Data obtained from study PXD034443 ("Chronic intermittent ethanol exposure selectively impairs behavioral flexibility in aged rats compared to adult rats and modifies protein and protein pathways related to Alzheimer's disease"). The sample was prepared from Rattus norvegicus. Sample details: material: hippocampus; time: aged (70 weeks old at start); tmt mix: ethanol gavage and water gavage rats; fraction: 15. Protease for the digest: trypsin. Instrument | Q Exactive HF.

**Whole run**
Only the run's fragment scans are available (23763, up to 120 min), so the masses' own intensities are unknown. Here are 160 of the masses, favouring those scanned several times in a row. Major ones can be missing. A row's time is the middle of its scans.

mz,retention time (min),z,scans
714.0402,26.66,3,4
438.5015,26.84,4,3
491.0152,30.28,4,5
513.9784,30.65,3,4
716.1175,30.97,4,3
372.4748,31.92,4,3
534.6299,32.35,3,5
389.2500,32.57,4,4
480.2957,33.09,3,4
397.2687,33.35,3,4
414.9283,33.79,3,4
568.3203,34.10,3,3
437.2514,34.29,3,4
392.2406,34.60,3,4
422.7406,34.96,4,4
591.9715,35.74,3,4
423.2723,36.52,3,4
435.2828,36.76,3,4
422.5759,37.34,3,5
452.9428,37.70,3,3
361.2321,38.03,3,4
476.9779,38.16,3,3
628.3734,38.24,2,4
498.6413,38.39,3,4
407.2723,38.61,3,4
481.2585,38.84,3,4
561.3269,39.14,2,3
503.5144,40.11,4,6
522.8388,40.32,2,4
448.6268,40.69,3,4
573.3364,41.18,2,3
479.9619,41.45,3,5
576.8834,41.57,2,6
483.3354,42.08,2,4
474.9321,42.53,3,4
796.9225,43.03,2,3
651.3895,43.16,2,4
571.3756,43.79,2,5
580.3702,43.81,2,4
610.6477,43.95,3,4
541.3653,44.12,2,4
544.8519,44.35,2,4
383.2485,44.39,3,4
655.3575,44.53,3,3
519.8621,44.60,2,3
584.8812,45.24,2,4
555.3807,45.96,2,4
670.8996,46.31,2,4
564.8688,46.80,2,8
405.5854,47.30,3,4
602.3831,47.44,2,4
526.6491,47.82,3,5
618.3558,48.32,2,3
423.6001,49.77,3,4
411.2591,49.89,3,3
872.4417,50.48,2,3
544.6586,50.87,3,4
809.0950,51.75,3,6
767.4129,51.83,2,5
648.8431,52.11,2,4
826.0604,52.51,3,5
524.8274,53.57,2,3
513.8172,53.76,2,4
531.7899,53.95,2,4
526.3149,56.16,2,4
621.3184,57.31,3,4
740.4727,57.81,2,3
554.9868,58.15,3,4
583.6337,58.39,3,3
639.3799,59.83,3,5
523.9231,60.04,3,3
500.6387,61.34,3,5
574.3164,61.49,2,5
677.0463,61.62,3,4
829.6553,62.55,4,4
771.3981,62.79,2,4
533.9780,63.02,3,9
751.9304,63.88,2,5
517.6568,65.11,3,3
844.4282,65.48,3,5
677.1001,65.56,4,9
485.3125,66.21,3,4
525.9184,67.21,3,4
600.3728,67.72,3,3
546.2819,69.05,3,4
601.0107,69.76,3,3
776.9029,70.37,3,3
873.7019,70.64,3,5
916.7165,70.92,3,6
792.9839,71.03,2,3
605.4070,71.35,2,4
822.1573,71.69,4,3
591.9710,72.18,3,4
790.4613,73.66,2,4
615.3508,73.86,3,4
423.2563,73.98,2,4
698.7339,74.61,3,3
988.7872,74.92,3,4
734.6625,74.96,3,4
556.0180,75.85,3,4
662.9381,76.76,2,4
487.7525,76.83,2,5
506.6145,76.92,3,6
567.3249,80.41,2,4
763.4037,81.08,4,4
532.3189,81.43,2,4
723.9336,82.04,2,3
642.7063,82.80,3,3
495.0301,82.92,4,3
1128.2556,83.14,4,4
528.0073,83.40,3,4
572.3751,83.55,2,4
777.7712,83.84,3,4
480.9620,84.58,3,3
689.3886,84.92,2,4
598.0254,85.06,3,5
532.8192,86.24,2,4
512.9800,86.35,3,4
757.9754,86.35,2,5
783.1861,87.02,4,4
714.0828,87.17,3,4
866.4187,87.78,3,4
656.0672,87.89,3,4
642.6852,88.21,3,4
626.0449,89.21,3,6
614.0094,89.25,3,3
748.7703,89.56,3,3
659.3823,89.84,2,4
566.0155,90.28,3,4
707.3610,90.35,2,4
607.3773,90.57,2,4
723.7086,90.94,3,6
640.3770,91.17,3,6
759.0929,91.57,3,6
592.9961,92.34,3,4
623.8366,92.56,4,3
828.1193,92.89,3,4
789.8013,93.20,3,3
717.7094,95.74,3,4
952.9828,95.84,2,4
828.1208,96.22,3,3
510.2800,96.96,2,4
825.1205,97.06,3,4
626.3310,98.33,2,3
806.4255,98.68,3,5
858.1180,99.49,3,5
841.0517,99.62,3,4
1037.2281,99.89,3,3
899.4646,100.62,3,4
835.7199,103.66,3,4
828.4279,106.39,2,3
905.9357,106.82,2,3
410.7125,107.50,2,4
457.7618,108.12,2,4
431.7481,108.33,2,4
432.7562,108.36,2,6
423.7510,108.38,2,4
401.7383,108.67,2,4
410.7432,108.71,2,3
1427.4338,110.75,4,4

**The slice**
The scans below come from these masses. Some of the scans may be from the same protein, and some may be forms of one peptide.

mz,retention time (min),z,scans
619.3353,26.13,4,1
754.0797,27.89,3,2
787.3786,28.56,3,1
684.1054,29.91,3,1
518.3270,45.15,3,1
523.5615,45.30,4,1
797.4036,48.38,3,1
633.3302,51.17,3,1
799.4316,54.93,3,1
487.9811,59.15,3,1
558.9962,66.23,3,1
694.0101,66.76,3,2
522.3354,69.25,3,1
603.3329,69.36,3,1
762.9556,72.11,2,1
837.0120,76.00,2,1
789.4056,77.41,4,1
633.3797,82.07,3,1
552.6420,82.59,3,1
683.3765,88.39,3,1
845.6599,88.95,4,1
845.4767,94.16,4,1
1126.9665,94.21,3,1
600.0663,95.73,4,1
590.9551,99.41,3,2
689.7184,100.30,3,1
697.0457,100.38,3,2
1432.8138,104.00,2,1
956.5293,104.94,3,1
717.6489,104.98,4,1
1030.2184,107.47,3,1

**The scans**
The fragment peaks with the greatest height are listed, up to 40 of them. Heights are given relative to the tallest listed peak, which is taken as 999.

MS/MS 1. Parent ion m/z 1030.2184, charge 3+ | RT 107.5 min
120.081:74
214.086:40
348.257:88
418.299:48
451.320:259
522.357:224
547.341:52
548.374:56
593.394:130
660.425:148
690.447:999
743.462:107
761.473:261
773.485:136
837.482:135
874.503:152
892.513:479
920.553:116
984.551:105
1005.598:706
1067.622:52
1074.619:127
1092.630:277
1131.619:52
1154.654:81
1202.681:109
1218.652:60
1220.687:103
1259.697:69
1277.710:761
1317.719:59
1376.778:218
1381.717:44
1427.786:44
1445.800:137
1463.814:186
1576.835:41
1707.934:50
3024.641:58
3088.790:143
Ion assignments:
m/z 451.320: y_1+
m/z 522.357: y_2+
m/z 593.394: y_3+
m/z 690.447: y_4+
m/z 837.482: y_5+
m/z 984.551: y_6+
m/z 1131.619: y_7+
m/z 1218.652: y_8+
m/z 1381.717: y_9+
m/z 418.299: b_1+
m/z 547.341: b_2+
m/z 660.425: b_3+
m/z 761.473: b_4+
m/z 892.513: b_5+
m/z 1005.598: b_6+
m/z 1092.630: b_7+
m/z 1220.687: b_8+
m/z 1277.710: b_9+
m/z 1376.778: b_10+
m/z 1463.814: b_11+
m/z 1707.934: b_13+
m/z 773.485: y_5-CH4SO+
m/z 920.553: y_6-CH4SO+
m/z 1067.622: y_7-CH4SO+
m/z 1154.654: y_8-CH4SO+
m/z 1317.719: y_9-CH4SO+
m/z 743.462: b_4-H2O+
m/z 874.503: b_5-H2O+
m/z 1074.619: b_7-H2O+
m/z 1202.681: b_8-H2O+
m/z 1259.697: b_9-H2O+
m/z 1445.800: b_11-H2O+
m/z 1576.835: b_12-H2O+
m/z 120.081: imm F
First choice: [TMTpro]-LEITMLSQGVSMLYSFFM[Oxidation]PAAK[TMTpro]
Estimated probability: 99%
Protein: Ubiquitin-like modifier-activating enzyme 1 (Uba1, Q5U300)

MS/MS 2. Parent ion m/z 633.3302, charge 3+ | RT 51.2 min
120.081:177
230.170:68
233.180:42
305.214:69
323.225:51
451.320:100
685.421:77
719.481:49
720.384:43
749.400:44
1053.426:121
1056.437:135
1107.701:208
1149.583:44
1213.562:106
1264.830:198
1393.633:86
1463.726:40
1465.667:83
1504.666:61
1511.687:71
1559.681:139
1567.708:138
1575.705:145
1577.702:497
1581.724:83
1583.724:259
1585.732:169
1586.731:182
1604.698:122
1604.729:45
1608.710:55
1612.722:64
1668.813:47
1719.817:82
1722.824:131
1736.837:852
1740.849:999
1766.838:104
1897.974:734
Ion assignments: nothing assigned
First choice: not identified

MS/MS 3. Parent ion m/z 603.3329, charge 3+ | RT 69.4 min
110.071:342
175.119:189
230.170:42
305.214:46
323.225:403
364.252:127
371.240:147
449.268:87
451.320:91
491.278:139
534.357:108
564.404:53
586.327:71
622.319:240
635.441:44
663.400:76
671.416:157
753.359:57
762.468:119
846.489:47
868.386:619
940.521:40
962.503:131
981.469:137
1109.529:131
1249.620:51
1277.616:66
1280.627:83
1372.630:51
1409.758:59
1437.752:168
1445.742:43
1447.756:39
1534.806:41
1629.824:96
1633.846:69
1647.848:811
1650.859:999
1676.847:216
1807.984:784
Ion assignments: nothing assigned
First choice: no peptide assigned

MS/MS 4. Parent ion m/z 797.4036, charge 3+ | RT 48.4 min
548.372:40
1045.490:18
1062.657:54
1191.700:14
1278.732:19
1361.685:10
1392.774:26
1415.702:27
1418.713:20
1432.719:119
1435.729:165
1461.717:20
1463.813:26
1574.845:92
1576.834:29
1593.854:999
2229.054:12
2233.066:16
Ion assignments: nothing assigned
First choice: [TMTpro]-FLEDEK[TMTpro]DEEENQTR
Estimated probability: 60%
Protein: Leucine-rich repeat-containing protein 1 (Lrrc1, G3V6R4), if the peptide is right

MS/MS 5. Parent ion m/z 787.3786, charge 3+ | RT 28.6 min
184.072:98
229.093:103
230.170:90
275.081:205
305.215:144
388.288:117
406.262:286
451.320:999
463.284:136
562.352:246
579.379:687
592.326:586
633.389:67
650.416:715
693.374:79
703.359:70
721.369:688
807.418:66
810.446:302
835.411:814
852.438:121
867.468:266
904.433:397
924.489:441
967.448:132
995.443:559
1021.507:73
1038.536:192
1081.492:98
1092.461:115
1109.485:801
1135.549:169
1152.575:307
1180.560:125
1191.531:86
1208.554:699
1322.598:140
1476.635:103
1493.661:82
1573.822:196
Ion assignments:
m/z 451.320: y_1+
m/z 579.379: y_2+
m/z 650.416: y_3+
m/z 810.446: y_4+
m/z 867.468: y_5+
m/z 924.489: y_6+
m/z 1038.536: y_7+
m/z 1152.575: y_8+
m/z 406.262: b_1+
m/z 463.284: b_2+
m/z 592.326: b_3+
m/z 721.369: b_4+
m/z 835.411: b_5+
m/z 995.443: b_6+
m/z 1109.485: b_7+
m/z 1208.554: b_8+
m/z 1322.598: b_9+
m/z 1493.661: b_11+
m/z 562.352: y_2-NH3+
m/z 633.389: y_3-NH3+
m/z 1021.507: y_7-NH3+
m/z 1135.549: y_8-NH3+
m/z 703.359: b_4-H2O+
m/z 1092.461: b_7-NH3+
m/z 1191.531: b_8-NH3+
m/z 1476.635: b_11-NH3+
m/z 693.374: a_4+
m/z 807.418: a_5+
m/z 967.448: a_6+
m/z 1081.492: a_7+
m/z 1180.560: p++
m/z 229.093: int. NN
m/z 275.081: int. NC[Carbamidomethyl]
m/z 305.215: whole tag
First choice: [TMTpro]-TGEENC[Carbamidomethyl]NVNNGGC[Carbamidomethyl]AQK[TMTpro]
Estimated probability: 99%
Protein: Low-density lipoprotein receptor-related protein 4 (Lrp4, Q9QYP1)

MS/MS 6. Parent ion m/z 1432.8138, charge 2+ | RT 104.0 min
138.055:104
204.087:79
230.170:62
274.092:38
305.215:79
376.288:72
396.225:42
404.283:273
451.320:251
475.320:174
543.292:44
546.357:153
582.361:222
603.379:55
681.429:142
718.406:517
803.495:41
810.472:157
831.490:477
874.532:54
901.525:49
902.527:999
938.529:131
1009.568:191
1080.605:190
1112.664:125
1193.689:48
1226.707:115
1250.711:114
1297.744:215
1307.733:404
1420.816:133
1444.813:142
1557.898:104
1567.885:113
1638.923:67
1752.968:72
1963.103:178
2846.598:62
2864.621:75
Ion assignments:
m/z 451.320: y_1+
m/z 582.361: y_2+
m/z 681.429: y_3+
m/z 810.472: y_4+
m/z 938.529: y_5+
m/z 1009.568: y_6+
m/z 1080.605: y_7+
m/z 1193.689: y_8+
m/z 1250.711: y_9+
m/z 1307.733: y_10+
m/z 1420.816: y_11+
m/z 1567.885: y_12+
m/z 1638.923: y_13+
m/z 1752.968: y_14+
m/z 1963.103: y_16+
m/z 404.283: b_1+
m/z 475.320: b_2+
m/z 546.357: b_3+
m/z 603.379: b_4+
m/z 718.406: b_5+
m/z 831.490: b_6+
m/z 902.527: b_7+
m/z 1112.664: b_9+
m/z 1226.707: b_10+
m/z 1297.744: b_11+
m/z 1444.813: b_12+
m/z 1557.898: b_13+
m/z 376.288: a_1+
m/z 803.495: a_6+
m/z 874.532: a_7+
m/z 2864.621: p+
m/z 396.225: int. APIN
m/z 543.292: int. PINAF
m/z 305.215: whole tag
First choice: [TMTpro]-VAAGDLAPINAFIGGLAAQEVMK[TMTpro]
Estimated probability: 99%
Protein: Ubiquitin-like modifier-activating enzyme 1 (Uba1, Q5U300)

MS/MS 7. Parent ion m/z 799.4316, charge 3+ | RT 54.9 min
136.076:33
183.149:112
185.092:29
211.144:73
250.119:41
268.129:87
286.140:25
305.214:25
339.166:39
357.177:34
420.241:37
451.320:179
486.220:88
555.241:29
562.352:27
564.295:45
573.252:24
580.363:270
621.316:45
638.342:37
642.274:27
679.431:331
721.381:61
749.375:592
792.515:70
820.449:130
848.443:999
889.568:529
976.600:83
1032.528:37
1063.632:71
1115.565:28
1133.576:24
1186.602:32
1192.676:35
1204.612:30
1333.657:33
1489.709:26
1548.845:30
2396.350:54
Ion assignments:
m/z 451.320: y_1+
m/z 580.363: y_2+
m/z 679.431: y_3+
m/z 792.515: y_4+
m/z 889.568: y_5+
m/z 976.600: y_6+
m/z 1063.632: y_7+
m/z 1192.676: y_8+
m/z 1548.845: y_12+
m/z 420.241: b_1+
m/z 564.295: b_3+
m/z 621.316: b_4+
m/z 749.375: b_5+
m/z 848.443: b_6+
m/z 1032.528: b_8+
m/z 1133.576: b_9+
m/z 1204.612: b_10+
m/z 1333.657: b_11+
m/z 562.352: y_2-H2O+
m/z 1115.565: b_9-H2O+
m/z 1186.602: b_10-H2O+
m/z 1489.709: b_13-H2O+
m/z 721.381: a_5+
m/z 820.449: a_6+
m/z 183.149: int. PI-CO
m/z 185.092: int. PS
m/z 211.144: int. PI
m/z 268.129: int. PST-H2O
m/z 286.140: int. PST
m/z 357.177: int. PSTA
m/z 486.220: int. PSTAE
m/z 573.252: int. PSTAES
m/z 305.214: whole tag
First choice: [TMTpro]-DGSGQVPSTAESSPIVEK[TMTpro]
Estimated probability: 99%
Protein: Chloride channel CLIC-like protein 1 (Clcc1, Q9WU61)

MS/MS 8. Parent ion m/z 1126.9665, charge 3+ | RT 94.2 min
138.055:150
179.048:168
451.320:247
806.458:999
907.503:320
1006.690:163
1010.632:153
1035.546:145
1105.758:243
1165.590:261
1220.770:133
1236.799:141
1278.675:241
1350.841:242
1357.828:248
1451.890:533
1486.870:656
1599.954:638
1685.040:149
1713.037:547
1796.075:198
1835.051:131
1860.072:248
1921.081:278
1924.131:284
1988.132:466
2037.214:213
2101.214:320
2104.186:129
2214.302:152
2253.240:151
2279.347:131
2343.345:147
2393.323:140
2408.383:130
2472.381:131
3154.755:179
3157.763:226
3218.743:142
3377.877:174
Ion assignments:
m/z 451.320: y_1+
m/z 806.458: y_4+
m/z 907.503: y_5+
m/z 1165.590: y_7+
m/z 1278.675: y_8+
m/z 1010.632: b_3+
m/z 1220.770: b_5+
m/z 1357.828: b_6+
m/z 1486.870: b_7+
m/z 1599.954: b_8+
m/z 1713.037: b_9+
m/z 1860.072: b_10+
m/z 1988.132: b_11+
m/z 2101.214: b_12+
m/z 2214.302: b_13+
m/z 2343.345: b_14+
m/z 2472.381: b_15+
m/z 1796.075: b_10-CH4SO+
m/z 1924.131: b_11-CH4SO+
m/z 2037.214: b_12-CH4SO+
m/z 2279.347: b_14-CH4SO+
m/z 2408.383: b_15-CH4SO+
m/z 1685.040: a_9+
First choice: [TMTpro]-IC[Carbamidomethyl]K[TMTpro]PLHELIM[Oxidation]QLLEETPEEK[TMTpro]
Estimated probability: 99%
Protein: Platelet-activating factor acetylhydrolase IB subunit alpha2 (Pafah1b2, O35264)

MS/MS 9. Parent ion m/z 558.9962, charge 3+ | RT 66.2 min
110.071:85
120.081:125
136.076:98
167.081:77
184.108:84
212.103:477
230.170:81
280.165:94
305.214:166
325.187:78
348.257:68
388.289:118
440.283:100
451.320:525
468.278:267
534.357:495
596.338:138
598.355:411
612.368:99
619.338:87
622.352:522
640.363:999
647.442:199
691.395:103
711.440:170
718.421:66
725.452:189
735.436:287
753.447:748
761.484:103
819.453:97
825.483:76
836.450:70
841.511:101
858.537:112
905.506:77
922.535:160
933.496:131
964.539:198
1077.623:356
Ion assignments:
m/z 451.320: y_1+
m/z 598.355: y_2+
m/z 711.440: y_3+
m/z 825.483: y_4+
m/z 922.535: y_5+
m/z 468.278: b_1+
m/z 640.363: b_3+
m/z 753.447: b_4+
m/z 964.539: b_6+
m/z 1077.623: b_7+
m/z 534.357: y_2-CH4SO+
m/z 647.442: y_3-CH4SO+
m/z 761.484: y_4-CH4SO+
m/z 858.537: y_5-CH4SO+
m/z 905.506: y_5-NH3+
m/z 622.352: b_3-H2O+
m/z 735.436: b_4-H2O+
m/z 440.283: a_1+
m/z 612.368: a_3+
m/z 725.452: a_4+
m/z 184.108: int. PN-CO
m/z 212.103: int. PN
m/z 325.187: int. LPN
m/z 136.076: imm Y
m/z 305.214: whole tag
First choice: [TMTpro]-YATLPNIM[Oxidation]K[TMTpro]
Estimated probability: 99%
Protein: Electron transfer flavoprotein subunit beta (Etfb, Q68FU3)

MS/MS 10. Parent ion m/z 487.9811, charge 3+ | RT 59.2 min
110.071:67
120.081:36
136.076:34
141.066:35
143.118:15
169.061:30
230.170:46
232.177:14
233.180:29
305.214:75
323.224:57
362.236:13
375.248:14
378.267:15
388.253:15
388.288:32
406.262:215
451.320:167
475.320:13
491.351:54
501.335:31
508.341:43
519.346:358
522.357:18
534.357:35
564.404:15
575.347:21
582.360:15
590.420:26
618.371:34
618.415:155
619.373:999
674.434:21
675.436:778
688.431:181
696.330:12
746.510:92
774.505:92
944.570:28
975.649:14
Ion assignments:
m/z 451.320: y_1+
m/z 508.341: y_2+
m/z 688.431: y_4+
m/z 406.262: b_1+
m/z 519.346: b_2+
m/z 618.415: b_3+
m/z 675.436: b_4+
m/z 774.505: b_5+
m/z 501.335: b_2-H2O+
m/z 378.267: a_1+
m/z 491.351: a_2+
m/z 590.420: a_3+
m/z 746.510: a_5+
m/z 141.066: int. T[Dehydrated]G
m/z 305.214: whole tag
First choice: [TMTpro]-TIVGVPT[Dehydrated]GK[TMTpro]
Estimated probability: 90%
Protein: Zinc finger C2HC domain-containing protein 1A (Zc2hc1a, A0A8I6AU51)

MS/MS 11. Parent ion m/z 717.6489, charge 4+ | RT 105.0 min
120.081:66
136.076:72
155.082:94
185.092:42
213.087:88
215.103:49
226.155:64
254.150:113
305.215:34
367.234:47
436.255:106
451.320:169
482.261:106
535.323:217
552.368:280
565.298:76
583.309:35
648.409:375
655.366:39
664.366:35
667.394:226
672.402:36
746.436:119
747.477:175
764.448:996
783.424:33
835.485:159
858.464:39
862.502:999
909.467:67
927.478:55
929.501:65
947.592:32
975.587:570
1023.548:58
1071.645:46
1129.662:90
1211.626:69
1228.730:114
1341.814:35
Ion assignments:
m/z 451.320: y_1+
m/z 552.368: y_2+
m/z 667.394: y_3+
m/z 764.448: y_4+
m/z 835.485: y_5+
m/z 1023.548: y_7+
m/z 1211.626: y_9+
m/z 436.255: b_1+
m/z 535.323: b_2+
m/z 648.409: b_3+
m/z 747.477: b_4+
m/z 862.502: b_5+
m/z 975.587: b_6+
m/z 1129.662: b_8+
m/z 1228.730: b_9+
m/z 1341.814: b_10+
m/z 746.436: y_4-H2O+
m/z 947.592: a_6+
m/z 155.082: int. PG
m/z 185.092: int. PD-CO
m/z 213.087: int. PD
m/z 215.103: int. VD
m/z 254.150: int. PGV
m/z 367.234: int. LPGV
m/z 482.261: int. PGVIN[Deamidated]
m/z 583.309: int. PGVIN[Deamidated]T
m/z 305.215: whole tag
First choice: [TMTpro]-MVLVDLPGVIN[Deamidated]TVTSGMAPDTK[TMTpro]
Estimated probability: 95%
Protein: Dynamin-like GTPase OPA1, mitochondrial (Opa1, Q2TA68)

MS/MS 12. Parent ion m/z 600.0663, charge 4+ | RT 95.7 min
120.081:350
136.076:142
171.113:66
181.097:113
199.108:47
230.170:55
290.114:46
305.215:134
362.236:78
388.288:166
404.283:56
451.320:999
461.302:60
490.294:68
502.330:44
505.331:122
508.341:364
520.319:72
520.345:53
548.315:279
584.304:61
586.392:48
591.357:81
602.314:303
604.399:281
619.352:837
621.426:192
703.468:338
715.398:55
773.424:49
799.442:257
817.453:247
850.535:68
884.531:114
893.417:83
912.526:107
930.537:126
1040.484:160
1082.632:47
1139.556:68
Ion assignments:
m/z 451.320: y_1+
m/z 602.314: y_2+
m/z 715.398: y_3+
m/z 362.236: b_1+
m/z 548.315: b_2+
m/z 619.352: b_3+
m/z 817.453: b_5+
m/z 930.537: b_6+
m/z 584.304: y_2-H2O+
m/z 799.442: b_5-H2O+
m/z 912.526: b_6-H2O+
m/z 1082.632: b_8-H2O+
m/z 520.319: a_2+
m/z 591.357: a_3+
m/z 171.113: int. IG
m/z 181.097: int. PT-H2O
m/z 199.108: int. PT
m/z 136.076: imm Y
m/z 305.215: whole tag
First choice: [TMTpro]-GWAPTLIGYSM[Oxidation]QGLC[Trioxidation]K[TMTpro]
Estimated probability: 90%
Protein: Solute carrier family 25 member 3 (Slc25a3, P16036)

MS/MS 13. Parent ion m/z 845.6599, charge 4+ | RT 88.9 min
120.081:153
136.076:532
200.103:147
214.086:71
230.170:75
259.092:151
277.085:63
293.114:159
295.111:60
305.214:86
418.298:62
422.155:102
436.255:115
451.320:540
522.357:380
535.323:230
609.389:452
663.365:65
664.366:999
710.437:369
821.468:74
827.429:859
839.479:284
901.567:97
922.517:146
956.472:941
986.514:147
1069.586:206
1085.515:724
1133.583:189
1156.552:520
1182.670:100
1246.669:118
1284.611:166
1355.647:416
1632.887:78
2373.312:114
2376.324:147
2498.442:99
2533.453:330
Ion assignments:
m/z 451.320: y_1+
m/z 522.357: y_2+
m/z 609.389: y_3+
m/z 710.437: y_4+
m/z 839.479: y_5+
m/z 986.514: y_6+
m/z 1133.583: y_7+
m/z 1246.669: y_8+
m/z 436.255: b_1+
m/z 535.323: b_2+
m/z 664.366: b_3+
m/z 827.429: b_4+
m/z 956.472: b_5+
m/z 1085.515: b_6+
m/z 1156.552: b_7+
m/z 1284.611: b_8+
m/z 1355.647: b_9+
m/z 821.468: y_5-H2O+
m/z 922.517: y_6-CH4SO+
m/z 1069.586: y_7-CH4SO+
m/z 1182.670: y_8-CH4SO+
m/z 200.103: int. AQ
m/z 259.092: int. EE
m/z 277.085: int. M[Oxidation]E
m/z 293.114: int. EY
m/z 295.111: int. FM[Oxidation]
m/z 422.155: int. EYE
m/z 120.081: imm F
m/z 136.076: imm Y
m/z 305.214: whole tag
First choice: [TMTpro]-MVEYEEAQAYADDNSLLFM[Oxidation]ETSAK[TMTpro]
Estimated probability: 99%
Protein: small monomeric GTPase (Rab5b, F7F3T1)

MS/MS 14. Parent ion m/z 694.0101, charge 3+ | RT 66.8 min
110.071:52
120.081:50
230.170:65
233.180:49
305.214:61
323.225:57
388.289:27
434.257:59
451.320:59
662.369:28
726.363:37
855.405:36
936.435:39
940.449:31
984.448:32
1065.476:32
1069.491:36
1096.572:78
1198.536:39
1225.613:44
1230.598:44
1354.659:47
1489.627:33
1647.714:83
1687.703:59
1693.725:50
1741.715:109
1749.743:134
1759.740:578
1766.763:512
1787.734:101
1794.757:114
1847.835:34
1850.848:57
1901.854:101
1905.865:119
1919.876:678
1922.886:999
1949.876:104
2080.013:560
Ion assignments: nothing assigned
First choice: unknown

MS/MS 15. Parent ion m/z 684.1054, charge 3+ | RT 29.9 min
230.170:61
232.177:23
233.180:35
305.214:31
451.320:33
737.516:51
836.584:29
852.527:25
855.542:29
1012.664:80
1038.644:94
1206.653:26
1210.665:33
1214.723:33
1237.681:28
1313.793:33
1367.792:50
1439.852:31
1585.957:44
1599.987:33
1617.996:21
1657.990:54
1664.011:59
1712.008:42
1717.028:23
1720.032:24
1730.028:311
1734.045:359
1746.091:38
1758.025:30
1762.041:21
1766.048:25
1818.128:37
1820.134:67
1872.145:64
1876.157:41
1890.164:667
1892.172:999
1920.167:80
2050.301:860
Ion assignments:
m/z 451.320: y_1+
m/z 1012.664: y_3+
m/z 1214.723: y_5+
m/z 1313.793: y_6+
m/z 737.516: b_1+
m/z 836.584: b_2+
m/z 1038.644: b_4+
m/z 1599.987: b_6+
m/z 2050.301: p+
m/z 305.214: whole tag
First choice: [TMTpro]-K[TMTpro]VSDK[TMTpro]EK[TMTpro]
Estimated probability: 90%
Protein: Dynamin-like GTPase OPA1, mitochondrial (Opa1, Q2TA68)

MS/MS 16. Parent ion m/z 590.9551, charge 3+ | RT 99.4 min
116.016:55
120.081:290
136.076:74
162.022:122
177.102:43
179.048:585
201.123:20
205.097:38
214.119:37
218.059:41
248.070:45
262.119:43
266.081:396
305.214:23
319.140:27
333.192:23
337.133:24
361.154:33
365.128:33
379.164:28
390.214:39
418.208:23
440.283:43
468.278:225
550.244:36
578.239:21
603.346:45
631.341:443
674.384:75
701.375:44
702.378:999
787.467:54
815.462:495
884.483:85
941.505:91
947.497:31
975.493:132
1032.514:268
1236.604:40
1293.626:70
Ion assignments:
m/z 179.048: y_1+
m/z 266.081: y_2+
m/z 379.164: y_3+
m/z 468.278: b_1+
m/z 631.341: b_2+
m/z 702.378: b_3+
m/z 815.462: b_4+
m/z 975.493: b_5+
m/z 1032.514: b_6+
m/z 1236.604: b_8+
m/z 1293.626: b_9+
m/z 248.070: y_2-H2O+
m/z 361.154: y_3-H2O+
m/z 440.283: a_1+
m/z 603.346: a_2+
m/z 674.384: a_3+
m/z 787.467: a_4+
m/z 947.497: a_5+
m/z 177.102: int. GF-CO
m/z 201.123: int. LS
m/z 205.097: int. GF
m/z 214.119: int. GGV
m/z 218.059: int. C[Carbamidomethyl]G
m/z 262.119: int. GFG
m/z 319.140: int. GFGG
m/z 365.128: int. C[Carbamidomethyl]GF
m/z 120.081: imm F
m/z 136.076: imm Y
m/z 305.214: whole tag
First choice: [TMTpro]-YYALC[Carbamidomethyl]GFGGVLSC[Carbamidomethyl]
Estimated probability: 99%
Protein: Solute carrier family 25 member 3 (Slc25a3, P16036)

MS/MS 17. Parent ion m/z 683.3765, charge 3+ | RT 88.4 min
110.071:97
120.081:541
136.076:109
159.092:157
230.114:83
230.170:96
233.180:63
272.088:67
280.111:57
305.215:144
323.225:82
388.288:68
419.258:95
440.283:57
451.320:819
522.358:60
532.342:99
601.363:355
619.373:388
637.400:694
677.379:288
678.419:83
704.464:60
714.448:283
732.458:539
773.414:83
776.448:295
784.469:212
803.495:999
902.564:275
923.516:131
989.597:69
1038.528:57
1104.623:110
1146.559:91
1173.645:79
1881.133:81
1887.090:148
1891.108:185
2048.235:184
Ion assignments:
m/z 451.320: y_1+
m/z 637.400: y_2+
m/z 784.469: y_3+
m/z 1146.559: y_6+
m/z 419.258: b_1+
m/z 532.342: b_2+
m/z 619.373: b_3+
m/z 732.458: b_4+
m/z 803.495: b_5+
m/z 902.564: b_6+
m/z 989.597: b_7+
m/z 1104.623: b_8+
m/z 601.363: b_3-H2O+
m/z 714.448: b_4-H2O+
m/z 704.464: a_4+
m/z 677.379: p-H2O+++
m/z 120.081: imm F
m/z 159.092: imm W
m/z 305.215: whole tag
First choice: [TMTpro]-NLSLAVSDC[Carbamidomethyl]FWK[TMTpro]
Estimated probability: 99%
Protein: Dynamin-like GTPase OPA1, mitochondrial (Opa1, Q2TA68)

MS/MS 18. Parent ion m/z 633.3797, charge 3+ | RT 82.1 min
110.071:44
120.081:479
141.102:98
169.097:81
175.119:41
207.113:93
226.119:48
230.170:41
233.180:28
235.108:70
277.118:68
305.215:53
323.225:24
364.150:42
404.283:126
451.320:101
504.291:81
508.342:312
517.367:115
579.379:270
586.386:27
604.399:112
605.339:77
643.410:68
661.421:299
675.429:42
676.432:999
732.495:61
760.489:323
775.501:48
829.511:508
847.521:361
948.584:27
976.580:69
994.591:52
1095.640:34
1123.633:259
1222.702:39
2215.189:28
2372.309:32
Ion assignments:
m/z 451.320: y_1+
m/z 508.342: y_2+
m/z 579.379: y_3+
m/z 676.432: y_4+
m/z 775.501: y_5+
m/z 404.283: b_1+
m/z 517.367: b_2+
m/z 604.399: b_3+
m/z 661.421: b_4+
m/z 760.489: b_5+
m/z 847.521: b_6+
m/z 994.591: b_7+
m/z 1123.633: b_8+
m/z 1222.702: b_9+
m/z 586.386: b_3-H2O+
m/z 643.410: b_4-H2O+
m/z 829.511: b_6-H2O+
m/z 976.580: b_7-H2O+
m/z 732.495: a_5+
m/z 1095.640: a_8+
m/z 141.102: int. PA-CO
m/z 169.097: int. PA
m/z 207.113: int. SF-CO
m/z 226.119: int. PAG
m/z 235.108: int. SF
m/z 277.118: int. FE
m/z 364.150: int. SFE
m/z 120.081: imm F
m/z 305.215: whole tag
First choice: [TMTpro]-VLSGVSFEVPAGK[TMTpro]
Estimated probability: 99%
Protein: Iron-sulfur clusters transporter ABCB7, mitochondrial (Abcb7, Q704E8)

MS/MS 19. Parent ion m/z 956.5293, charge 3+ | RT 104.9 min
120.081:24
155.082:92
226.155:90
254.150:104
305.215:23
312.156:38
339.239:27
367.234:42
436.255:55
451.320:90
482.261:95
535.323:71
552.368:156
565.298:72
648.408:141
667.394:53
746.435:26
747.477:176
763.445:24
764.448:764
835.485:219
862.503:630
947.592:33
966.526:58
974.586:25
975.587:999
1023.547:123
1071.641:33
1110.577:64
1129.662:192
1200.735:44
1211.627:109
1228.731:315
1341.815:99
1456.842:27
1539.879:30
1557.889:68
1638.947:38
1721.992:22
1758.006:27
Same neutral mass as scan 11, in a different charge state and at about the same time. Shared peaks include that scan's b_10+, y_1+, y_2+, y_3+, y_4+, y_5+, y_7+ and y_9+.
Ion assignments:
m/z 451.320: y_1+
m/z 552.368: y_2+
m/z 667.394: y_3+
m/z 764.448: y_4+
m/z 835.485: y_5+
m/z 966.526: y_6+
m/z 1023.547: y_7+
m/z 1110.577: y_8+
m/z 1211.627: y_9+
m/z 436.255: b_1+
m/z 535.323: b_2+
m/z 648.408: b_3+
m/z 747.477: b_4+
m/z 862.503: b_5+
m/z 975.587: b_6+
m/z 1129.662: b_8+
m/z 1228.731: b_9+
m/z 1341.815: b_10+
m/z 1456.842: b_11+
m/z 1557.889: b_12+
m/z 1758.006: b_14+
m/z 746.435: y_4-H2O+
m/z 1539.879: b_12-H2O+
m/z 1638.947: b_13-H2O+
m/z 947.592: a_6+
m/z 1200.735: a_9+
m/z 155.082: int. PG
m/z 254.150: int. PGV
m/z 367.234: int. LPGV
m/z 482.261: int. PGVIN[Deamidated]
m/z 305.215: whole tag
First choice: [TMTpro]-MVLVDLPGVIN[Deamidated]TVTSGMAPDTK[TMTpro]
Estimated probability: 99%
Protein: Dynamin-like GTPase OPA1, mitochondrial (Opa1, Q2TA68)

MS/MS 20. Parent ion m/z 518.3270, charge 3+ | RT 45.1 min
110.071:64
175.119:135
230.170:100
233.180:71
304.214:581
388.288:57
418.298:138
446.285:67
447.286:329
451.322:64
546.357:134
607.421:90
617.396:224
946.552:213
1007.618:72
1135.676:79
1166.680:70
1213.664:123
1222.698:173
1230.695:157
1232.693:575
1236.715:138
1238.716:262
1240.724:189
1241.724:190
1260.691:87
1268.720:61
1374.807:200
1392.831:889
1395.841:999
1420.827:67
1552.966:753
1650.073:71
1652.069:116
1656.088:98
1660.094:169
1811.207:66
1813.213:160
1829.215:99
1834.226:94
Ion assignments:
m/z 175.119: y_1+
m/z 607.421: y_2+
m/z 304.214: y_2++
m/z 1007.618: y_6+
m/z 1135.676: y_7+
m/z 418.298: b_1+
m/z 546.357: b_2+
m/z 617.396: b_3+
m/z 946.552: b_6+
m/z 1552.966: p+
First choice: [TMTpro]-LQAITDK[TMTpro]R
Estimated probability: 99%
Protein: Palmdelphin (Palmd, Q4KM62)

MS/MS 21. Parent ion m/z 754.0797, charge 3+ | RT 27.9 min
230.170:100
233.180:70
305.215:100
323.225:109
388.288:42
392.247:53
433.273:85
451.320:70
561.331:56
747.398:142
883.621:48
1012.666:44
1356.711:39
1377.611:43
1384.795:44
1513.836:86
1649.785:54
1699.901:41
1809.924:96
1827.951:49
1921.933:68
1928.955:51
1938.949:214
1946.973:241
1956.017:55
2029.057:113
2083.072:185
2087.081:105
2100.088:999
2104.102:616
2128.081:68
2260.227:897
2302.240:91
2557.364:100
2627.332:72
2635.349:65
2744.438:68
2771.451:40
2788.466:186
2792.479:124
Ion assignments:
m/z 451.320: y_1+
m/z 883.621: y_2+
m/z 1012.666: y_3+
m/z 1384.795: y_6+
m/z 1513.836: y_7+
m/z 1699.901: y_9+
m/z 1827.951: y_10+
m/z 433.273: b_1+
m/z 561.331: b_2+
m/z 747.398: b_4+
m/z 1377.611: b_9+
m/z 1809.924: b_10+
m/z 2260.227: p+
m/z 305.215: whole tag
First choice: [TMTpro]-QQADENEEEK[TMTpro]K[TMTpro]
Estimated probability: 90%
Protein: Palmdelphin (Palmd, Q4KM62)

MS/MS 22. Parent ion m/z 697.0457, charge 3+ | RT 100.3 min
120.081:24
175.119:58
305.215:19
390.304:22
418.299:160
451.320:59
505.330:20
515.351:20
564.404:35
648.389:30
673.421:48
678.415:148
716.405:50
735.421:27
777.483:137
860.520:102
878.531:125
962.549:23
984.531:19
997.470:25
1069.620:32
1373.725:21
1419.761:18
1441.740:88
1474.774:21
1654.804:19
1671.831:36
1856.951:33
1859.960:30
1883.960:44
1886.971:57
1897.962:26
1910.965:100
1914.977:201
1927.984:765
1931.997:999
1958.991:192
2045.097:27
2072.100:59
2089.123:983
Ion assignments: nothing assigned
First choice: no confident match

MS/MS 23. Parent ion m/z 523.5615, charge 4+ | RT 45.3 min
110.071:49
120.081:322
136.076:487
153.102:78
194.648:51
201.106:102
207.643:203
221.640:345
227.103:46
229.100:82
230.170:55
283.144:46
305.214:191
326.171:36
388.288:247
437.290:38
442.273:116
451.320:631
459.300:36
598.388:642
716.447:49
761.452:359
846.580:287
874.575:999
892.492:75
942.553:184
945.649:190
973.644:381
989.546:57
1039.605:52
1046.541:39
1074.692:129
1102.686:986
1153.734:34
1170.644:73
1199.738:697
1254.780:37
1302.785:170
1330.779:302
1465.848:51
Ion assignments:
m/z 451.320: y_1+
m/z 598.388: y_2+
m/z 761.452: y_3+
m/z 892.492: y_4+
m/z 989.546: y_5+
m/z 442.273: b_1+
m/z 221.640: b_1++
m/z 874.575: b_2+
m/z 973.644: b_3+
m/z 1102.686: b_4+
m/z 1199.738: b_5+
m/z 1330.779: b_6+
m/z 846.580: a_2+
m/z 945.649: a_3+
m/z 1074.692: a_4+
m/z 1302.785: a_6+
m/z 201.106: int. PM-CO
m/z 227.103: int. EP
m/z 229.100: int. PM
m/z 326.171: int. VEP
m/z 110.071: imm H
m/z 120.081: imm F
m/z 136.076: imm Y
m/z 305.214: whole tag
First choice: [TMTpro]-HK[TMTpro]VEPMYFK[TMTpro]
Estimated probability: 99%
Protein: Cytoglobin (Cygb, Q921A4)

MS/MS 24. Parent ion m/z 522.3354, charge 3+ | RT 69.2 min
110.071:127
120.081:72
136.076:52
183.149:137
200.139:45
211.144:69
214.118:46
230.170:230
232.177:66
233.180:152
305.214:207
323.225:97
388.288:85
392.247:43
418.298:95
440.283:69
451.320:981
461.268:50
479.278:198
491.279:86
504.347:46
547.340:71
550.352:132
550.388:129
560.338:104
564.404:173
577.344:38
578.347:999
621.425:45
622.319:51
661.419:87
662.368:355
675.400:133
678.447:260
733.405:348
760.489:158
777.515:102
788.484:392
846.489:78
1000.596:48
Ion assignments:
m/z 451.320: y_1+
m/z 564.404: y_2+
m/z 678.447: y_3+
m/z 777.515: y_4+
m/z 392.247: b_1+
m/z 479.278: b_2+
m/z 578.347: b_3+
m/z 675.400: b_4+
m/z 788.484: b_5+
m/z 661.419: y_3-NH3+
m/z 760.489: y_4-NH3+
m/z 461.268: b_2-H2O+
m/z 560.338: b_3-H2O+
m/z 550.352: a_3+
m/z 183.149: int. PI-CO
m/z 211.144: int. PI
m/z 214.118: int. VN
m/z 305.214: whole tag
First choice: [TMTpro]-SSVPIVNLK[TMTpro]
Estimated probability: 99%
Protein: Collagen alpha-1(XVIII) chain (Col18a1, A0A8I6GLR1)

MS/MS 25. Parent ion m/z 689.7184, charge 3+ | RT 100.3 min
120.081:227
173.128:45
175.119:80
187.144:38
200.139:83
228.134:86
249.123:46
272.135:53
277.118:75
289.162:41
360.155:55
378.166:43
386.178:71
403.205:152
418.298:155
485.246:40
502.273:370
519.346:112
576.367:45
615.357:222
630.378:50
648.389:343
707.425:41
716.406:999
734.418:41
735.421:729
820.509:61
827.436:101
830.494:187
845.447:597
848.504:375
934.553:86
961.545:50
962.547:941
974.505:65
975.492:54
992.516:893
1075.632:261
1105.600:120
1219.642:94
Ion assignments:
m/z 175.119: y_1+
m/z 289.162: y_2+
m/z 403.205: y_3+
m/z 502.273: y_4+
m/z 615.357: y_5+
m/z 716.406: y_6+
m/z 845.447: y_7+
m/z 992.516: y_8+
m/z 1105.600: y_9+
m/z 1219.642: y_10+
m/z 418.298: b_1+
m/z 519.346: b_2+
m/z 648.389: b_3+
m/z 735.421: b_4+
m/z 848.504: b_5+
m/z 962.547: b_6+
m/z 1075.632: b_7+
m/z 272.135: y_2-NH3+
m/z 386.178: y_3-NH3+
m/z 485.246: y_4-NH3+
m/z 827.436: y_7-H2O+
m/z 974.505: y_8-H2O+
m/z 975.492: y_8-NH3+
m/z 630.378: b_3-H2O+
m/z 830.494: b_5-H2O+
m/z 707.425: a_4+
m/z 820.509: a_5+
m/z 934.553: a_6+
m/z 200.139: int. LN-CO
m/z 228.134: int. LN
m/z 249.123: int. FE-CO
m/z 277.118: int. FE
m/z 360.155: int. FET-H2O
m/z 378.166: int. FET
m/z 120.081: imm F
First choice: [TMTpro]-LTESLNIFETIVNNR
Estimated probability: 99%
Protein: Guanine nucleotide-binding protein subunit alpha-13 (Gna13, Q6Q7Y5)

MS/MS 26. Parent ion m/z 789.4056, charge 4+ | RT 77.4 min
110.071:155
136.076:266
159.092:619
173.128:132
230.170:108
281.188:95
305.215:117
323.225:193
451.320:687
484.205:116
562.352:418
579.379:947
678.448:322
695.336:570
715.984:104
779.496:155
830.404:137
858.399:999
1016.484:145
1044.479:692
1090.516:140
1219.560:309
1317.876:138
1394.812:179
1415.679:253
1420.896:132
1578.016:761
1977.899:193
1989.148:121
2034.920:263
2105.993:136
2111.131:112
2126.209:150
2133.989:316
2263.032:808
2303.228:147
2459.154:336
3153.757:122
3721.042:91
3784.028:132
Ion assignments:
m/z 451.320: y_1+
m/z 579.379: y_2+
m/z 678.448: y_3+
m/z 779.496: y_4+
m/z 2111.131: y_16+
m/z 695.336: b_3+
m/z 858.399: b_4+
m/z 1044.479: b_5+
m/z 1977.899: b_13+
m/z 2034.920: b_14+
m/z 2133.989: b_15+
m/z 2263.032: b_16+
m/z 562.352: y_2-NH3+
m/z 2459.154: b_18-H2O+
m/z 830.404: a_4+
m/z 1016.484: a_5+
m/z 2105.993: a_15+
m/z 484.205: int. PEEQ
m/z 110.071: imm H
m/z 136.076: imm Y
m/z 159.092: imm W
m/z 305.215: whole tag
First choice: [TMTpro]-C[Carbamidomethyl]TEYWPEEQVVHDGVEITVQK[TMTpro]
Estimated probability: 99%
Protein: Tyrosine-protein phosphatase non-receptor type 5 (Ptpn5, P35234)

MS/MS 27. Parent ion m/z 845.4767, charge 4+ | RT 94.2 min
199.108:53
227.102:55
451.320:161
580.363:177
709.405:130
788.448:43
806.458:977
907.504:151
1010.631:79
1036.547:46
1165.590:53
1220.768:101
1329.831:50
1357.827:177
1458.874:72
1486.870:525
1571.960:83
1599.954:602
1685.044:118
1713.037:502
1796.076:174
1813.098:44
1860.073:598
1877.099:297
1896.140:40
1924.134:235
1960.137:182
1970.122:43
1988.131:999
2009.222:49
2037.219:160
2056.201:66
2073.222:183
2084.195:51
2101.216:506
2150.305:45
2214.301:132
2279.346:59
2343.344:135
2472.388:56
Same neutral mass as scan 8, in a different charge state and at about the same time. The peaks in common include that scan's b_12+, b_13+, b_14+, b_15+, y_1+, y_4+, y_5+ and y_7+.
Ion assignments:
m/z 451.320: y_1+
m/z 580.363: y_2+
m/z 709.405: y_3+
m/z 806.458: y_4+
m/z 907.504: y_5+
m/z 1036.547: y_6+
m/z 1165.590: y_7+
m/z 1010.631: b_3+
m/z 1220.768: b_5+
m/z 1357.827: b_6+
m/z 1486.870: b_7+
m/z 1599.954: b_8+
m/z 1713.037: b_9+
m/z 1860.073: b_10+
m/z 1988.131: b_11+
m/z 2101.216: b_12+
m/z 2214.301: b_13+
m/z 2343.344: b_14+
m/z 2472.388: b_15+
m/z 788.448: y_4-H2O+
m/z 1796.076: b_10-CH4SO+
m/z 1924.134: b_11-CH4SO+
m/z 1970.122: b_11-H2O+
m/z 2037.219: b_12-CH4SO+
m/z 2084.195: b_12-NH3+
m/z 2150.305: b_13-CH4SO+
m/z 2279.346: b_14-CH4SO+
m/z 1329.831: a_6+
m/z 1458.874: a_7+
m/z 1571.960: a_8+
m/z 1685.044: a_9+
m/z 1960.137: a_11+
m/z 2073.222: a_12+
m/z 199.108: int. TP
m/z 227.102: int. PE
First choice: [TMTpro]-IC[Carbamidomethyl]K[TMTpro]PLHELIM[Oxidation]QLLEETPEEK[TMTpro]
Estimated probability: 99%
Protein: Platelet-activating factor acetylhydrolase IB subunit alpha2 (Pafah1b2, O35264)

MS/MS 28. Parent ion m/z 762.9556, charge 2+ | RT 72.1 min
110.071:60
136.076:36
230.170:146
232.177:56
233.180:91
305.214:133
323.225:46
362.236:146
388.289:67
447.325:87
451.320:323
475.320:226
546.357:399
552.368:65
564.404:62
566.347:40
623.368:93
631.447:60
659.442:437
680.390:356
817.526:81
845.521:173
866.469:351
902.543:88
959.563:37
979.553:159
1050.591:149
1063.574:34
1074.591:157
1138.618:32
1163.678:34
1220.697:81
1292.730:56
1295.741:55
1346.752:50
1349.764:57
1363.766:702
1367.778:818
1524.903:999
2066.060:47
Ion assignments:
m/z 451.320: y_1+
m/z 566.347: y_2+
m/z 623.368: y_3+
m/z 680.390: y_4+
m/z 866.469: y_5+
m/z 979.553: y_6+
m/z 1050.591: y_7+
m/z 1163.678: y_8+
m/z 362.236: b_1+
m/z 475.320: b_2+
m/z 546.357: b_3+
m/z 659.442: b_4+
m/z 845.521: b_5+
m/z 902.543: b_6+
m/z 959.563: b_7+
m/z 1074.591: b_8+
m/z 447.325: a_2+
m/z 631.447: a_4+
m/z 817.526: a_5+
m/z 1524.903: p+
m/z 305.214: whole tag
First choice: [TMTpro]-GIALWGGDK[TMTpro]
Estimated probability: 99%
Protein: Eukaryotic translation initiation factor 3 subunit B (Eif3b, Q4G061)

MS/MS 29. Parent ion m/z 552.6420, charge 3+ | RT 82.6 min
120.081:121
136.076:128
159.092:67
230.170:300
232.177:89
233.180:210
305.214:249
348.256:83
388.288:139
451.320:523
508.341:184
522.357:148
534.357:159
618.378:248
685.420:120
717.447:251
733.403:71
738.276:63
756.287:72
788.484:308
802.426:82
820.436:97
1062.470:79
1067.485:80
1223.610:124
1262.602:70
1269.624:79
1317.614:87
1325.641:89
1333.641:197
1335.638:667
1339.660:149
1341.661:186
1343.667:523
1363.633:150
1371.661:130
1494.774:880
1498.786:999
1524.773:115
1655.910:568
Ion assignments: nothing assigned
First choice: no peptide assigned

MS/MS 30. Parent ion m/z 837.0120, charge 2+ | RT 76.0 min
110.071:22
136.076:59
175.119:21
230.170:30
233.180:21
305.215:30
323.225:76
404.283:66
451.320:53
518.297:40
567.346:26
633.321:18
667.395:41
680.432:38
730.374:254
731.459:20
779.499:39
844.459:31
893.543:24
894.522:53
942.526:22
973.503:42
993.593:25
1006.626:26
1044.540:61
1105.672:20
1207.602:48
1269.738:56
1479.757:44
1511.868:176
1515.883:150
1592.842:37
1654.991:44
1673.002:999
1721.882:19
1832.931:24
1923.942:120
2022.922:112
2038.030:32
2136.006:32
Ion assignments:
m/z 451.320: y_1+
m/z 667.395: y_3+
m/z 894.522: y_5+
m/z 993.593: y_6+
m/z 1269.738: y_8+
m/z 404.283: b_1+
m/z 567.346: b_2+
m/z 680.432: b_3+
m/z 779.499: b_4+
m/z 893.543: b_5+
m/z 1006.626: b_6+
m/z 136.076: imm Y
m/z 305.215: whole tag
First choice: [TMTpro]-VYLVNLSEK[TMTpro]
Estimated probability: 99%
Protein: Obg-like ATPase 1 (Ola1, A0JPJ7)

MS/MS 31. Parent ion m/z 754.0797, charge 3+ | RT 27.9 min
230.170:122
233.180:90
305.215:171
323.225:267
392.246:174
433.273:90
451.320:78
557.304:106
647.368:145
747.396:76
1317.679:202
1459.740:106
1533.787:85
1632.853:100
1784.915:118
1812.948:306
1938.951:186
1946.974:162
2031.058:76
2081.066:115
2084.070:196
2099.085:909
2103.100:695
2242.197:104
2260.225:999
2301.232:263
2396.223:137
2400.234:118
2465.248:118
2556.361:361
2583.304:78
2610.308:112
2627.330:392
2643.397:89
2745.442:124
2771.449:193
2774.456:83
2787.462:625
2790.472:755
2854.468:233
Same precursor as scan 21 and at about the same time. Shared peaks include that scan's b_1+, b_4+ and y_1+.
Ion assignments:
m/z 451.320: y_1+
m/z 433.273: b_1+
m/z 747.396: b_4+
m/z 2260.225: p+
m/z 305.215: whole tag
First choice: [TMTpro]-QQADENEEEK[TMTpro]K[TMTpro]
Estimated probability: 60%
Protein: Palmdelphin (Palmd, Q4KM62), if the peptide is right

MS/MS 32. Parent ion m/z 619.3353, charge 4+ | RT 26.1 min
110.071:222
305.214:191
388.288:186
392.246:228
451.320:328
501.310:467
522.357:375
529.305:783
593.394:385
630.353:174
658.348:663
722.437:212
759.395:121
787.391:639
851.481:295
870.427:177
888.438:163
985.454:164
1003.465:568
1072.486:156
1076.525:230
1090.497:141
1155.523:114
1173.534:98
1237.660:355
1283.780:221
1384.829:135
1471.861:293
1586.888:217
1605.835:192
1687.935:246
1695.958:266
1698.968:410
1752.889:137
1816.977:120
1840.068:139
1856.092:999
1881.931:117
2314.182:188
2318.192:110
Ion assignments:
m/z 451.320: y_1+
m/z 522.357: y_2+
m/z 593.394: y_3+
m/z 722.437: y_4+
m/z 851.481: y_5+
m/z 1283.780: y_6+
m/z 1384.829: y_7+
m/z 1471.861: y_8+
m/z 1586.888: y_9+
m/z 1687.935: y_10+
m/z 1816.977: y_11+
m/z 392.246: b_1+
m/z 529.305: b_2+
m/z 658.348: b_3+
m/z 787.391: b_4+
m/z 888.438: b_5+
m/z 1003.465: b_6+
m/z 1090.497: b_7+
m/z 1752.889: b_10+
m/z 1881.931: b_11+
m/z 870.427: b_5-H2O+
m/z 985.454: b_6-H2O+
m/z 1072.486: b_7-H2O+
m/z 1173.534: b_8-H2O+
m/z 1605.835: b_9-H2O+
m/z 501.310: a_2+
m/z 630.353: a_3+
m/z 759.395: a_4+
m/z 1237.660: p++
m/z 110.071: imm H
m/z 305.214: whole tag
First choice: [TMTpro]-SHEETDSTK[TMTpro]EEAAK[TMTpro]
Estimated probability: 99%
Protein: Secretogranin-3 (Scg3, P47868)

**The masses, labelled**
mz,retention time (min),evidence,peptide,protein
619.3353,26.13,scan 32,[TMTpro]-SHEETDSTK[TMTpro]EEAAK[TMTpro],Scg3
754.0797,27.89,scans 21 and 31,[TMTpro]-QQADENEEEK[TMTpro]K[TMTpro],Palmd
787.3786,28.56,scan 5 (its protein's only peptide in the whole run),[TMTpro]-TGEENC[Carbamidomethyl]NVNNGGC[Carbamidomethyl]AQK[TMTpro],Lrp4 (rests on one peptide)
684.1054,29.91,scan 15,[TMTpro]-K[TMTpro]VSDK[TMTpro]EK[TMTpro],Opa1
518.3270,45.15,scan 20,[TMTpro]-LQAITDK[TMTpro]R,Palmd
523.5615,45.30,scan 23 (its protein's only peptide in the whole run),[TMTpro]-HK[TMTpro]VEPMYFK[TMTpro],Cygb (rests on one peptide)
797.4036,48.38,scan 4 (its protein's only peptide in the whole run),[TMTpro]-FLEDEK[TMTpro]DEEENQTR (uncertain),"Lrrc1, if the peptide is right (rests on one peptide)"
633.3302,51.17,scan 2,unknown,-
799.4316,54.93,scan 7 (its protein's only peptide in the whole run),[TMTpro]-DGSGQVPSTAESSPIVEK[TMTpro],Clcc1 (rests on one peptide)
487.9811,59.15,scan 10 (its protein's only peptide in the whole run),[TMTpro]-TIVGVPT[Dehydrated]GK[TMTpro],Zc2hc1a (rests on one peptide)
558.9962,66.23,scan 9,[TMTpro]-YATLPNIM[Oxidation]K[TMTpro],Etfb
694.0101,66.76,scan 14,unknown,-
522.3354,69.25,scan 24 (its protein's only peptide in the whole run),[TMTpro]-SSVPIVNLK[TMTpro],Col18a1 (rests on one peptide)
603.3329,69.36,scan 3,unknown,-
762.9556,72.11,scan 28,[TMTpro]-GIALWGGDK[TMTpro],Eif3b
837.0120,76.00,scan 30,[TMTpro]-VYLVNLSEK[TMTpro],Ola1
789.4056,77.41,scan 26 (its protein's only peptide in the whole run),[TMTpro]-C[Carbamidomethyl]TEYWPEEQVVHDGVEITVQK[TMTpro],Ptpn5 (rests on one peptide)
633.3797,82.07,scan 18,[TMTpro]-VLSGVSFEVPAGK[TMTpro],Abcb7
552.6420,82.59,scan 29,unknown,-
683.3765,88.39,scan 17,[TMTpro]-NLSLAVSDC[Carbamidomethyl]FWK[TMTpro],Opa1
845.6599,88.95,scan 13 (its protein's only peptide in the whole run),[TMTpro]-MVEYEEAQAYADDNSLLFM[Oxidation]ETSAK[TMTpro],Rab5b (rests on one peptide)
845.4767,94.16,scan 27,[TMTpro]-IC[Carbamidomethyl]K[TMTpro]PLHELIM[Oxidation]QLLEETPEEK[TMTpro],Pafah1b2
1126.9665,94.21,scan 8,[TMTpro]-IC[Carbamidomethyl]K[TMTpro]PLHELIM[Oxidation]QLLEETPEEK[TMTpro],Pafah1b2
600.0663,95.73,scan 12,[TMTpro]-GWAPTLIGYSM[Oxidation]QGLC[Trioxidation]K[TMTpro],Slc25a3
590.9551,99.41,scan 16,[TMTpro]-YYALC[Carbamidomethyl]GFGGVLSC[Carbamidomethyl],Slc25a3
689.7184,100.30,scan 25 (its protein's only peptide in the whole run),[TMTpro]-LTESLNIFETIVNNR,Gna13 (rests on one peptide)
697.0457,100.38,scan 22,unknown,-
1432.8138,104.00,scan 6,[TMTpro]-VAAGDLAPINAFIGGLAAQEVMK[TMTpro],Uba1
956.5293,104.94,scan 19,[TMTpro]-MVLVDLPGVIN[Deamidated]TVTSGMAPDTK[TMTpro],Opa1
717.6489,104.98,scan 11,[TMTpro]-MVLVDLPGVIN[Deamidated]TVTSGMAPDTK[TMTpro],Opa1
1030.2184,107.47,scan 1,[TMTpro]-LEITMLSQGVSMLYSFFM[Oxidation]PAAK[TMTpro],Uba1

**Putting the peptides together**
- Scans 1 and 6: 2 peptides of Ubiquitin-like modifier-activating enzyme 1 (Uba1, Q5U300). These scans cover residues 389-411 and 985-1006 of its 1058 residues.
- Scans 11, 15, 17 and 19: 3 peptides of Dynamin-like GTPase OPA1, mitochondrial (Opa1, Q2TA68). These scans cover residues 208-214, 394-415 and 543-554 of its 960 residues.
- Scans 12 and 16: 2 peptides of Solute carrier family 25 member 3 (Slc25a3, P16036). These scans cover residues 58-70 and 116-131 of its 356 residues.
- Scans 20 and 21: 2 peptides of Palmdelphin (Palmd, Q4KM62). These scans cover residues 11-18 and 421-431 of its 551 residues. Scan 31 may belong here too.